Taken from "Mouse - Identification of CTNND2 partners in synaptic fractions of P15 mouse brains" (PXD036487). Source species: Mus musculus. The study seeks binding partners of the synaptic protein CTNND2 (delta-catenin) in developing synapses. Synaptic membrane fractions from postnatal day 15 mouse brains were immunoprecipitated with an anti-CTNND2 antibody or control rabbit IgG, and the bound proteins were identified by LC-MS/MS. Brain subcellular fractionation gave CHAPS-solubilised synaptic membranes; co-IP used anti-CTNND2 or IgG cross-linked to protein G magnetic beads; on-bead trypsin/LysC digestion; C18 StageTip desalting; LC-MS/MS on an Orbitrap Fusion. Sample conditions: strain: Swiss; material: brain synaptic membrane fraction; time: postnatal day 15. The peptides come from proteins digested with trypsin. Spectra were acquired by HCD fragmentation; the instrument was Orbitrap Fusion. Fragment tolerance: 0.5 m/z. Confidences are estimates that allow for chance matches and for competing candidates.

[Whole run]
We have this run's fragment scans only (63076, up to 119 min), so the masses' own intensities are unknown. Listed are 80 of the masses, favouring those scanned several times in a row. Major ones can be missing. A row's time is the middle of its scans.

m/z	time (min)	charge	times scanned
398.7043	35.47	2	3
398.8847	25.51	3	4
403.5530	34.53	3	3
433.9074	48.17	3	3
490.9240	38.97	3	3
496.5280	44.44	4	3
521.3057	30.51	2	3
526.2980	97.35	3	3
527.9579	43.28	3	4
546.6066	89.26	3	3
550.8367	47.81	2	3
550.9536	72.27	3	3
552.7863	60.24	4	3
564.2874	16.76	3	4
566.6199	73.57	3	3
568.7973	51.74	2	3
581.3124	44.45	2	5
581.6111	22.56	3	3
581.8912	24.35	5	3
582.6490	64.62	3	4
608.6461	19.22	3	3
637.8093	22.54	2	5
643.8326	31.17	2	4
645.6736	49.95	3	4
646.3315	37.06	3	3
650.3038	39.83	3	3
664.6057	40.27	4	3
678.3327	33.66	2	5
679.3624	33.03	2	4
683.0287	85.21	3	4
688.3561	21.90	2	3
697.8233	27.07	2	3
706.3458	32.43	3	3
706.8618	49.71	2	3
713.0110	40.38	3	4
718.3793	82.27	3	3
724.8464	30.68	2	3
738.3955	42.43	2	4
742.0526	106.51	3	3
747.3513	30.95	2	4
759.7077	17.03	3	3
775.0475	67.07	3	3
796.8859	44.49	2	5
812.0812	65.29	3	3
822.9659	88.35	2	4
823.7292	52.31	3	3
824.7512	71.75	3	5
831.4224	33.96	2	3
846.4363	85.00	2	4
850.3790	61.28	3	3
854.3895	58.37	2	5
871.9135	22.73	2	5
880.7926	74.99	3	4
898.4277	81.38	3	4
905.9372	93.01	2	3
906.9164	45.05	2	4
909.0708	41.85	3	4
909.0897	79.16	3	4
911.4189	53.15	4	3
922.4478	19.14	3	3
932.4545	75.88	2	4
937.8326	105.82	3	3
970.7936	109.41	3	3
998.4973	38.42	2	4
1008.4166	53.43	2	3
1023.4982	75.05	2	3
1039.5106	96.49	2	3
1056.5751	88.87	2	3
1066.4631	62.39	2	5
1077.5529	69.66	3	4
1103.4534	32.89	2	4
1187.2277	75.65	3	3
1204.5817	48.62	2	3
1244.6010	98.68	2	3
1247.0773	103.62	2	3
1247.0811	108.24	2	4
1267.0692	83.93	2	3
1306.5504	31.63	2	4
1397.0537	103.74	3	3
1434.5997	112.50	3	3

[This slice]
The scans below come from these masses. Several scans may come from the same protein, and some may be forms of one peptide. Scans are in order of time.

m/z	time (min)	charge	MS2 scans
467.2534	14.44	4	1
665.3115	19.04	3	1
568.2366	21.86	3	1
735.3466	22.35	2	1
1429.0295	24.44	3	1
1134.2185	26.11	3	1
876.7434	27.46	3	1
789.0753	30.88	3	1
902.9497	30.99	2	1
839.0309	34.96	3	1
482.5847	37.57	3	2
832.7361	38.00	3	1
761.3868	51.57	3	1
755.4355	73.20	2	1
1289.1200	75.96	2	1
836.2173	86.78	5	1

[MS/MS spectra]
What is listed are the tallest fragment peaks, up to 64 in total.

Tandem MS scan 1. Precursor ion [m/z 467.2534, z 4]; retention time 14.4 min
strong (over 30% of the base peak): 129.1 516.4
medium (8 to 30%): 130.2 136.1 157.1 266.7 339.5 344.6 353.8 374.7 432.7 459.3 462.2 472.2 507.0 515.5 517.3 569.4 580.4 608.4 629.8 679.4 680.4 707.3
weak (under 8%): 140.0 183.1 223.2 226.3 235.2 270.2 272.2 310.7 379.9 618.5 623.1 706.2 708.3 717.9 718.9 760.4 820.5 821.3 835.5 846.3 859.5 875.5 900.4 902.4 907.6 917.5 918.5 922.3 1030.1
Assignments: [(223.2, "y4^2"), (266.7, "y5^2"), (374.7, "y7^2"), (516.4, "y10^2"), (344.6, "y10^3"), (580.4, "y11^2"), (629.8, "y12^2"), (270.2, "b2"), (608.4, "b5"), (707.3, "b6"), (835.5, "b7"), (157.1, "y1-H2O"), (272.2, "y3-NH3"), (917.5, "y9-NH3"), (462.2, "b4-H2O"), (679.4, "a6"), (708.3, "b6 isotope"), (918.5, "y9-NH3 isotope")]
Proposed peptide: [Acetyl]-ARPIQVKPADSESRGGR, fairly high

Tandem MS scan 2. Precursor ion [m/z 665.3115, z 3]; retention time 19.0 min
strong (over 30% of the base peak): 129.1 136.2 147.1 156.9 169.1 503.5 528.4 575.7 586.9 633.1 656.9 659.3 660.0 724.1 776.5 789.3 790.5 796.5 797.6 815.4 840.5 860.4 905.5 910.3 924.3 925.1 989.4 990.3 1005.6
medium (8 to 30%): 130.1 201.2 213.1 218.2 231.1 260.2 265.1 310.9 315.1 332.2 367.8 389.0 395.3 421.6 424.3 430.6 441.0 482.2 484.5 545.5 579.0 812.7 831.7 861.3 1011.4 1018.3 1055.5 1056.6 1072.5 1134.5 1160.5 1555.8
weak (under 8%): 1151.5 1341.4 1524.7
Assignments: [(147.1, "y1"), (218.2, "y2"), (315.1, "y3"), (776.5, "y7"), (389.0, "y7^2"), (1005.6, "y9"), (503.5, "y9^2"), (1134.5, "y10"), (441.0, "y12^3"), (789.3, "b7"), (395.3, "b7^2"), (860.4, "b8"), (989.4, "b9"), (840.5, "b15^2"), (129.1, "y1-H2O"), (201.2, "y2-NH3"), (1072.5, "b10-H2O"), (659.3, "precursor-H2O^3"), (861.3, "b8 isotope"), (990.3, "b9 isotope")]
Proposed peptide: EREDSGDAETQAFRSPAK, high

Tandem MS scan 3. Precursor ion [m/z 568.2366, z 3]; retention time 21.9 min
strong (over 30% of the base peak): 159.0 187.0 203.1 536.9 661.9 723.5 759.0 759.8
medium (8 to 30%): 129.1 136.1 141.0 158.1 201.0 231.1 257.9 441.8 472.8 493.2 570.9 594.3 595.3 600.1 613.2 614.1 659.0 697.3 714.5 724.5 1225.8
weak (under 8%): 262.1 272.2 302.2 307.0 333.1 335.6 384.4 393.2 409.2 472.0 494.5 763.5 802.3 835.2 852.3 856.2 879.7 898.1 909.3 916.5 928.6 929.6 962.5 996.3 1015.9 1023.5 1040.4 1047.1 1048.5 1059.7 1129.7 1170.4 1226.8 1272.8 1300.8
Assignments: [(262.1, "y2"), (493.2, "y5"), (472.0, "y8^2"), (536.9, "y9^2"), (594.3, "y10^2"), (659.0, "y11^2"), (723.5, "y12^2"), (759.0, "y13^2"), (187.0, "b2"), (257.9, "b3"), (916.5, "b8"), (158.1, "y1-NH3"), (1170.4, "y10-NH3"), (714.5, "y12-H2O^2"), (613.2, "b6-H2O"), (159.0, "a2"), (136.1, "imm. Y"), (614.1, "b6-H2O isotope")]
Proposed peptide: DAAEEDERMYGSSSR, high

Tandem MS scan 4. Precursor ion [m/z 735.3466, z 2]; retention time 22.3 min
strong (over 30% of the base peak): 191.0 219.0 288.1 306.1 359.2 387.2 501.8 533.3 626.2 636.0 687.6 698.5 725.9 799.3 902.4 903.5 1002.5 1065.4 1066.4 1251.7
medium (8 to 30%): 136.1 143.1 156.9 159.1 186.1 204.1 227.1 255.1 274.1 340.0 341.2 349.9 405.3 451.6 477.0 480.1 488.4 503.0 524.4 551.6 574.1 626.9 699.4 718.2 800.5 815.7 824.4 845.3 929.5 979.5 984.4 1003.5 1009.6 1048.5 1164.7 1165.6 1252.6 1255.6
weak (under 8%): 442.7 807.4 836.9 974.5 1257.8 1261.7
Assignments: [(359.2, "y3"), (698.5, "y6"), (349.9, "y6^2"), (799.3, "y7"), (902.4, "y8"), (1065.4, "y9"), (533.3, "y9^2"), (1164.7, "y10"), (1251.7, "y11"), (626.2, "y11^2"), (219.0, "b2"), (306.1, "b3"), (405.3, "b4"), (341.2, "y3-H2O"), (442.7, "y8-H2O^2"), (1048.5, "y9-NH3"), (524.4, "y9-H2O^2"), (288.1, "b3-H2O"), (387.2, "b4-H2O"), (191.0, "a2"), (136.1, "imm. Y"), (699.4, "y6 isotope"), (800.5, "y7 isotope"), (903.5, "y8 isotope"), (1066.4, "y9 isotope"), (1252.6, "y11 isotope")]
Proposed peptide: SMSVYCTPNKPSR, high

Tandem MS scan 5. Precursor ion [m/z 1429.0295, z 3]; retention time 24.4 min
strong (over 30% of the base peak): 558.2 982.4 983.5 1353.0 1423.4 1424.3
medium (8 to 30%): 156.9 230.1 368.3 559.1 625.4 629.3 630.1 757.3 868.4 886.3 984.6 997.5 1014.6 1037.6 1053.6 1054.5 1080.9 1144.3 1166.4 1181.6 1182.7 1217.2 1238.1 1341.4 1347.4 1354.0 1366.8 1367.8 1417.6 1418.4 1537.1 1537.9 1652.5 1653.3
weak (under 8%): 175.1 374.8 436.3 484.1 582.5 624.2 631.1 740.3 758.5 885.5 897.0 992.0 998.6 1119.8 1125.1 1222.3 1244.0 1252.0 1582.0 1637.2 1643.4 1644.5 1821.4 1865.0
Assignments: [(175.1, "y1"), (558.2, "y5"), (629.3, "y6"), (757.3, "y7"), (885.5, "y8"), (982.4, "y9"), (1053.6, "y10"), (1181.6, "y11"), (1366.8, "y13"), (897.0, "y17^2"), (1217.2, "y22^2"), (1353.0, "y37^3"), (230.1, "b2"), (886.3, "b9"), (1014.6, "b10"), (1652.5, "b30^2"), (997.5, "b10-NH3"), (1238.1, "b22-H2O^2"), (1643.4, "b30-H2O^2"), (868.4, "b9-H2O or y8-NH3"), (1423.4, "precursor-H2O^3"), (559.1, "y5 isotope"), (630.1, "y6 isotope"), (983.5, "y9 isotope"), (998.6, "b10-NH3 isotope"), (1054.5, "y10 isotope"), (1182.7, "y11 isotope"), (1367.8, "y13 isotope")]
Proposed peptide: QTPSGTASRQPQTQQQQQQQQQQQGLGQQAPQQAPSQAR, fairly high

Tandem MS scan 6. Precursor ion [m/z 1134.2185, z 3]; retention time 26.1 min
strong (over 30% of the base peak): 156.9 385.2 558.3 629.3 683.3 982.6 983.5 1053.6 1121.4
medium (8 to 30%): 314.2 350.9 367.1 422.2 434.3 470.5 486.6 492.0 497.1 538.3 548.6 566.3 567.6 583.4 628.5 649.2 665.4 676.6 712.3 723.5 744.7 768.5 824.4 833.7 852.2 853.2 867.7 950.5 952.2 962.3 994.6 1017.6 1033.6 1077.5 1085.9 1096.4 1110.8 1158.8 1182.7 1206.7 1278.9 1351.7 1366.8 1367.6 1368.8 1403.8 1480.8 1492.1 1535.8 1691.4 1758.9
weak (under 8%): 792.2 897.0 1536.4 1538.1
Relative to scan 5, the neutral mass is about 884.43 Da lighter. Recurring here: that scan's y5, y6, y9, y10 and y17^2.
Assignments: [(558.3, "y5"), (629.3, "y6"), (982.6, "y9"), (492.0, "y9^2"), (1053.6, "y10"), (1182.7, "y11"), (1367.6, "y13"), (1480.8, "y14"), (833.7, "y16^2"), (897.0, "y17^2"), (583.4, "b5"), (548.6, "b9^2"), (1351.7, "b11"), (1017.6, "b17^2"), (566.3, "b5-NH3"), (950.5, "b8-NH3"), (1077.5, "b9-H2O"), (1206.7, "b10-NH3"), (952.2, "b16-H2O^2"), (983.5, "y9 isotope"), (1368.8, "y13 isotope")]
Proposed peptide: QPQTQQQQQQQQQQQGLGQQ[Deamidated]APQQAPSQAR, low; else QPQTQQQQQQQQQQQGLGQQAPQQAPSQAR at M+1, very low; else QPQTQQ[Deamidated]QQQQQQQQQGLGQQAPQQAPSQAR, very low; else QPQTQQQQQQQQQQQGLGQ[Deamidated]QAPQQAPSQAR, very low

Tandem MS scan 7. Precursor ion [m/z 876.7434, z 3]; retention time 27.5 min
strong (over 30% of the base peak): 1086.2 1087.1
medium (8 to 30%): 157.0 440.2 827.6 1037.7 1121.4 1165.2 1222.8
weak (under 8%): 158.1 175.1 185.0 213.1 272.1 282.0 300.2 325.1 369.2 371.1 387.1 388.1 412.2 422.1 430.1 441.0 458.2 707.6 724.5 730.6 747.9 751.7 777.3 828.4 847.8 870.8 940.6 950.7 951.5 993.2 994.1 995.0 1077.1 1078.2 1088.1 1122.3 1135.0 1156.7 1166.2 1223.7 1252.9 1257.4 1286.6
Assignments: [(827.6, "y16^2"), (950.7, "y19^2"), (994.1, "y20^2"), (1037.7, "y21^2"), (1086.2, "y22^2"), (724.5, "y22^3"), (1121.4, "y23^2"), (1165.2, "y24^2"), (1222.8, "y25^2"), (847.8, "y26^3"), (185.0, "b2"), (300.2, "b3"), (387.1, "b4"), (458.2, "b5"), (1077.1, "y22-H2O^2"), (282.0, "b3-H2O"), (369.2, "b4-H2O"), (440.2, "b5-H2O"), (430.1, "a5"), (157.0, "a2 or y1-H2O"), (870.8, "precursor-H2O^3"), (441.0, "b5-H2O isotope")]
Proposed peptide: SPDSAPSSSSASSSLSSSPQPPPRGDR, fairly high

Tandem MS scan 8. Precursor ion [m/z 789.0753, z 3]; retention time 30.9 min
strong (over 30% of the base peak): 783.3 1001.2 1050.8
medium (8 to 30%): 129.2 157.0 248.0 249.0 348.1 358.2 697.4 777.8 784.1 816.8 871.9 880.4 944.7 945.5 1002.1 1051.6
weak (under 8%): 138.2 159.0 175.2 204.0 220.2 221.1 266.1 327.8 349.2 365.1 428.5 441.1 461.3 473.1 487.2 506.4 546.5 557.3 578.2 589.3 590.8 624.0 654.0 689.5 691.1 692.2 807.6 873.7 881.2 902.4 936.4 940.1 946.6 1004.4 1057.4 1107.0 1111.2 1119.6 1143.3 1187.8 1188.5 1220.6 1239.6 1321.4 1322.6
Assignments: [(175.2, "y1"), (487.2, "y4"), (816.8, "y13^2"), (880.4, "y14^2"), (944.7, "y15^2"), (1001.2, "y16^2"), (1050.8, "y17^2"), (266.1, "b2"), (365.1, "b3"), (1119.6, "b9"), (940.1, "b15^2"), (157.0, "y1-H2O"), (248.0, "b2-H2O"), (249.0, "b2-NH3"), (348.1, "b3-NH3"), (461.3, "b4-NH3"), (589.3, "b5-NH3"), (871.9, "y14-NH3^2 or y14-H2O^2"), (783.3, "precursor-H2O^3")]
Proposed peptide: QHVLQQQQEERQAQFALQR, fairly high

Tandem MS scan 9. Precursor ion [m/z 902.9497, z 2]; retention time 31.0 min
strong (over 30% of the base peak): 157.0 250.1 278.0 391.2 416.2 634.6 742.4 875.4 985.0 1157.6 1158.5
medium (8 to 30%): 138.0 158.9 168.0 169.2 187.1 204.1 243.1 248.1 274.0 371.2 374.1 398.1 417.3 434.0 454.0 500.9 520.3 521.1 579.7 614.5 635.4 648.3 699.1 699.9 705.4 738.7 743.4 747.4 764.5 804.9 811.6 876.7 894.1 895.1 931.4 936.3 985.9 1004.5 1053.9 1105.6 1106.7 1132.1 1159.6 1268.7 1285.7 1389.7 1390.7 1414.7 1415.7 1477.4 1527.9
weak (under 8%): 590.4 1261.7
Assignments: [(248.1, "y2"), (416.2, "y4"), (875.4, "y8"), (1157.6, "y11"), (1285.7, "y12"), (1414.7, "y13"), (1527.9, "y14"), (764.5, "y14^2"), (278.0, "b2"), (391.2, "b3"), (520.3, "b4"), (648.3, "b5"), (1261.7, "b11"), (1389.7, "b12"), (374.1, "b3-NH3"), (250.1, "a2"), (894.1, "precursor-H2O^2"), (417.3, "y4 isotope"), (521.1, "b4 isotope"), (1158.5, "y11 isotope"), (1390.7, "b12 isotope"), (1415.7, "y13 isotope")]
Proposed peptide: NYLEQPGKECVQPATK, high

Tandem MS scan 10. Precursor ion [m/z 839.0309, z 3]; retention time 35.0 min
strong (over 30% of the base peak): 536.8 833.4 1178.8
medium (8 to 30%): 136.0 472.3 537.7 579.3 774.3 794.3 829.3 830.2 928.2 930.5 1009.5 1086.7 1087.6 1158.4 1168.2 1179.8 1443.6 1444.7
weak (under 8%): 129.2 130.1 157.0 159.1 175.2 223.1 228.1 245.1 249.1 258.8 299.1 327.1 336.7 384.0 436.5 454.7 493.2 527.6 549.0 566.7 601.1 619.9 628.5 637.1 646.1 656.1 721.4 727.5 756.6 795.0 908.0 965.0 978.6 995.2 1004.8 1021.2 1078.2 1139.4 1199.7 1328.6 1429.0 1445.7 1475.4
Relative to scan 3, this peptide measures about 812.38 Da heavier. The peaks in common include scan 3's y5, y8^2 and y9^2.
Assignments: [(175.2, "y1"), (493.2, "y5"), (472.3, "y8^2"), (536.8, "y9^2"), (794.3, "y14^2"), (327.1, "b2"), (384.0, "b3"), (928.2, "b8"), (1199.7, "b11"), (1328.6, "b12"), (1443.6, "b13"), (245.1, "y2-NH3"), (299.1, "a2"), (833.4, "precursor-H2O^3"), (136.0, "imm. Y"), (1444.7, "b13 isotope")]
Proposed peptide: YYGVSSRDAAEEDERMYGSSSR, high

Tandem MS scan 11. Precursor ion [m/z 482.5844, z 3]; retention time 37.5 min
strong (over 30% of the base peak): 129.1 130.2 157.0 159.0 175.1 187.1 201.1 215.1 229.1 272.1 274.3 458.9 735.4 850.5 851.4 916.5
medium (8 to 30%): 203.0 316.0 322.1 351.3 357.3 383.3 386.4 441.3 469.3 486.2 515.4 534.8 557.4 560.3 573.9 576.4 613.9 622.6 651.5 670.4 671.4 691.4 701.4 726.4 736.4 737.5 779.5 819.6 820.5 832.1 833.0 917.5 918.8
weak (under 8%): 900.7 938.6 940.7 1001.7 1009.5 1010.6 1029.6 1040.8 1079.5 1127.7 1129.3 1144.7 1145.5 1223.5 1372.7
Assignments: [(175.1, "y1"), (576.4, "y5"), (691.4, "y6"), (819.6, "y7"), (916.5, "y8"), (458.9, "y8^2"), (1029.6, "y9"), (515.4, "y9^2"), (1144.7, "y10"), (622.6, "y11^2"), (203.0, "b2"), (157.0, "y1-H2O"), (274.3, "a3 or y7^3"), (917.5, "y8 isotope"), (1145.5, "y10 isotope")]
Proposed peptide: MAVDLPQDVSSKR, high

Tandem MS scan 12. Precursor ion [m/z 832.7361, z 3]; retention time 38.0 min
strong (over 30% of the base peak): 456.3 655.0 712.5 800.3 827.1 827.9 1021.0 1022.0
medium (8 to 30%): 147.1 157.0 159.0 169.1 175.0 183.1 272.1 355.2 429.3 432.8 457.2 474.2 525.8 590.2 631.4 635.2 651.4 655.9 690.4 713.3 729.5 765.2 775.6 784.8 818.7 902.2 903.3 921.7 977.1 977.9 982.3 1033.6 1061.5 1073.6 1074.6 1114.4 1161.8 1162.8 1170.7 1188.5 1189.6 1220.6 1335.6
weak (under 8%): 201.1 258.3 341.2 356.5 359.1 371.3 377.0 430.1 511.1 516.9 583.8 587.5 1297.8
Assignments: [(175.0, "y1"), (651.4, "y5"), (432.8, "y7^2"), (525.8, "y9^2"), (655.0, "y11^2"), (712.5, "y12^2"), (1021.0, "y18^2"), (1114.4, "y20^2"), (1170.7, "y21^2"), (341.2, "b3"), (456.3, "b4"), (272.1, "b5^2"), (729.5, "b7"), (429.3, "b8^2"), (1073.6, "b10"), (1188.5, "b11"), (1061.5, "b19^2"), (157.0, "y1-H2O"), (258.3, "y2-H2O"), (1033.6, "y9-NH3"), (590.2, "y15^3 or y10^2"), (1161.8, "b21^2 or y21-H2O^2"), (827.1, "precursor-H2O^3"), (457.2, "b4 isotope"), (1189.6, "b11 isotope")]
Proposed peptide: RIADSSVQTDDEEGEGRYLVTR, high

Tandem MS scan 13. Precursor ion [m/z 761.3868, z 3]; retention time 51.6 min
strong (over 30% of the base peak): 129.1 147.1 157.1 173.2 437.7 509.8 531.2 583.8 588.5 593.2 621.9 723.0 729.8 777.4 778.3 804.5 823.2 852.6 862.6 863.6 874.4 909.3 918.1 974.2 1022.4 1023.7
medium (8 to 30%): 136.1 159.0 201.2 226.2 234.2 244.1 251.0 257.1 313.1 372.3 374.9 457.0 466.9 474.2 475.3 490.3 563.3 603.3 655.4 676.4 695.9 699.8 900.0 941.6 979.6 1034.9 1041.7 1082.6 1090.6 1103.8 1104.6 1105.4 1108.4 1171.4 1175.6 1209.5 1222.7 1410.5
Assignments: [(147.1, "y1"), (234.2, "y2"), (593.2, "y5"), (777.4, "y7"), (979.6, "y9"), (490.3, "y9^2"), (1222.7, "y11"), (313.1, "b3"), (563.3, "b5"), (676.4, "b6"), (466.9, "b8^2"), (531.2, "b9^2"), (1175.6, "b10"), (588.5, "b10^2"), (129.1, "y1-H2O"), (474.2, "y4-H2O"), (475.3, "y4-NH3"), (157.1, "a2"), (778.3, "y7 isotope")]
Proposed peptide: LAQIHIQQQDQCVAITEESK, high

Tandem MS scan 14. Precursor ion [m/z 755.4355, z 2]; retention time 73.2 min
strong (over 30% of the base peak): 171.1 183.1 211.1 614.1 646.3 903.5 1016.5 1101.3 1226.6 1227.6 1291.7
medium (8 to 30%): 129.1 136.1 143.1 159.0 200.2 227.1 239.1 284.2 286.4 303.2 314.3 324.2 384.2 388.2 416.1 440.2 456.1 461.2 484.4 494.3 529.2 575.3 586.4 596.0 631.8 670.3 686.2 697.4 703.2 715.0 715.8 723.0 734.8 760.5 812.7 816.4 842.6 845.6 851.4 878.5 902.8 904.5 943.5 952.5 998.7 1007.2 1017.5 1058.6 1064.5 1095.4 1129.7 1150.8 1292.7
Assignments: [(461.2, "y4"), (575.3, "y5"), (703.2, "y6"), (816.4, "y7"), (903.5, "y8"), (1016.5, "y9"), (1129.7, "y10"), (1226.6, "y11"), (614.1, "y11^2"), (171.1, "b2"), (284.2, "b3"), (494.3, "b5"), (129.1, "y1-H2O"), (143.1, "a2"), (904.5, "y8 isotope"), (1017.5, "y9 isotope"), (1227.6, "y11 isotope")]
Proposed peptide: VAIPLLSIQNGEQK, high

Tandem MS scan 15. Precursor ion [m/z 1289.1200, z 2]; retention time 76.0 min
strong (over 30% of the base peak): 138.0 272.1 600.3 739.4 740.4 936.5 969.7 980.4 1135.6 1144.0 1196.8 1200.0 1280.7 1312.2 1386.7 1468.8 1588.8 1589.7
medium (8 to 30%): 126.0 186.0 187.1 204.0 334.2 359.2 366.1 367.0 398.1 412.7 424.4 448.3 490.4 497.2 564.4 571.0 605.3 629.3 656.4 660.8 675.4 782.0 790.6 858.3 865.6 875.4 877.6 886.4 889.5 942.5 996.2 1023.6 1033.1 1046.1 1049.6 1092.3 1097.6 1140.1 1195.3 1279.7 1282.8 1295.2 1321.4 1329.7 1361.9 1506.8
Assignments: [(272.1, "y2"), (739.4, "y6"), (969.7, "y8"), (1097.6, "y9"), (1196.8, "y10"), (1386.7, "y12"), (1588.8, "y14"), (1144.0, "y21^2"), (875.4, "b9"), (359.2, "b4-H2O"), (858.3, "b9-NH3"), (1589.7, "b16-H2O"), (448.3, "a5"), (1279.7, "precursor-H2O^2"), (740.4, "y6 isotope")]
Proposed peptide: AMSSVGIQTISDCSVQTEPEQLPR at M+1, fairly high

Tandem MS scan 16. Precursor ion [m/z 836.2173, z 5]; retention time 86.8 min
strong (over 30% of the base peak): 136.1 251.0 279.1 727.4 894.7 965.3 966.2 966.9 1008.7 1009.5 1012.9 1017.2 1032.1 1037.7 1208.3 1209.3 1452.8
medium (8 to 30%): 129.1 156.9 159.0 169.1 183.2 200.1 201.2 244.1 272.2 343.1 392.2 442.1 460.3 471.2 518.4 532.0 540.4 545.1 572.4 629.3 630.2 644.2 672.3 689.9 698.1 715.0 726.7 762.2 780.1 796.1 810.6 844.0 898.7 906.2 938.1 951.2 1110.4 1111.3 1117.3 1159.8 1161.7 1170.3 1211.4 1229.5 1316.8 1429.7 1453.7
Assignments: [(343.1, "y3"), (471.2, "y4"), (1452.8, "y13"), (844.0, "y15^2"), (894.7, "y16^2"), (938.1, "y17^2"), (1017.2, "y19^2"), (1117.3, "y21^2"), (1110.4, "y31^3"), (279.1, "b2"), (392.2, "b3"), (898.7, "b16^2"), (129.1, "y1-H2O"), (251.0, "a2"), (136.1, "imm. Y"), (1453.7, "y13 isotope")]
Proposed peptide: MFILDKVEGDTCSLNEFSITGSTYAPIGEVQKDDKPVK at M+2, fairly high

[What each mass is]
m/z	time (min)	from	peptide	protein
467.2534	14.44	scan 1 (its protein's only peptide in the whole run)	[Acetyl]-ARPIQVKPADSESRGGR	Celf5 (rests on one peptide)
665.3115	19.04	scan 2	EREDSGDAETQAFRSPAK	Brd7
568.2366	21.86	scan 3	DAAEEDERMYGSSSR	Bsn
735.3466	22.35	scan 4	SMSVYCTPNKPSR	Atp2a2
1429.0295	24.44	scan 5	QTPSGTASRQPQTQQQQQQQQQQQGLGQQAPQQAPSQAR	Bsn
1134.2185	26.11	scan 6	QPQTQQQQQQQQQQQGLGQQ[Deamidated]APQQAPSQAR (uncertain)	Bsn, if the peptide is right
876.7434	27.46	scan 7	SPDSAPSSSSASSSLSSSPQPPPRGDR	Mctp1
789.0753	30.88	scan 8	QHVLQQQQEERQAQFALQR	Bsn
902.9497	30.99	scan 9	NYLEQPGKECVQPATK	Atp2a2
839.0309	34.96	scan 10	YYGVSSRDAAEEDERMYGSSSR	Bsn
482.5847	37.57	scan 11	MAVDLPQDVSSKR	Gpatch2
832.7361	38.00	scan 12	RIADSSVQTDDEEGEGRYLVTR	Bsn
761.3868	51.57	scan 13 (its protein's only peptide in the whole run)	LAQIHIQQQDQCVAITEESK	Dctn3 (rests on one peptide)
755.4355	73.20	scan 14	VAIPLLSIQNGEQK	Mctp1
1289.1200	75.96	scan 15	AMSSVGIQTISDCSVQTEPEQLPR at M+1	Bsn
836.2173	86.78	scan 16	MFILDKVEGDTCSLNEFSITGSTYAPIGEVQKDDKPVK at M+2	Atp2a2

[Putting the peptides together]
- Scans 3, 5, 8, 10, 12 and 15: 6 peptides of Protein bassoon (Bsn, O88737). These scans cover residues 2432-2450, 2587-2608, 2669-2692, 3431-3452 and 3775-3813 of its 3942 residues. Scan 6 may belong here too.
- Scans 4, 9 and 16: 3 peptides of Sarcoplasmic/endoplasmic reticulum calcium ATPase 2 (Atp2a2, O55143). These scans cover residues 366-403, 493-505 and 989-1004 of its 1044 residues.
- Scans 7 and 14: 2 peptides of Multiple C2 and transmembrane domain-containing protein 1 (Mctp1, E9PV86). These scans cover residues 151-177 and 659-672 of its 951 residues.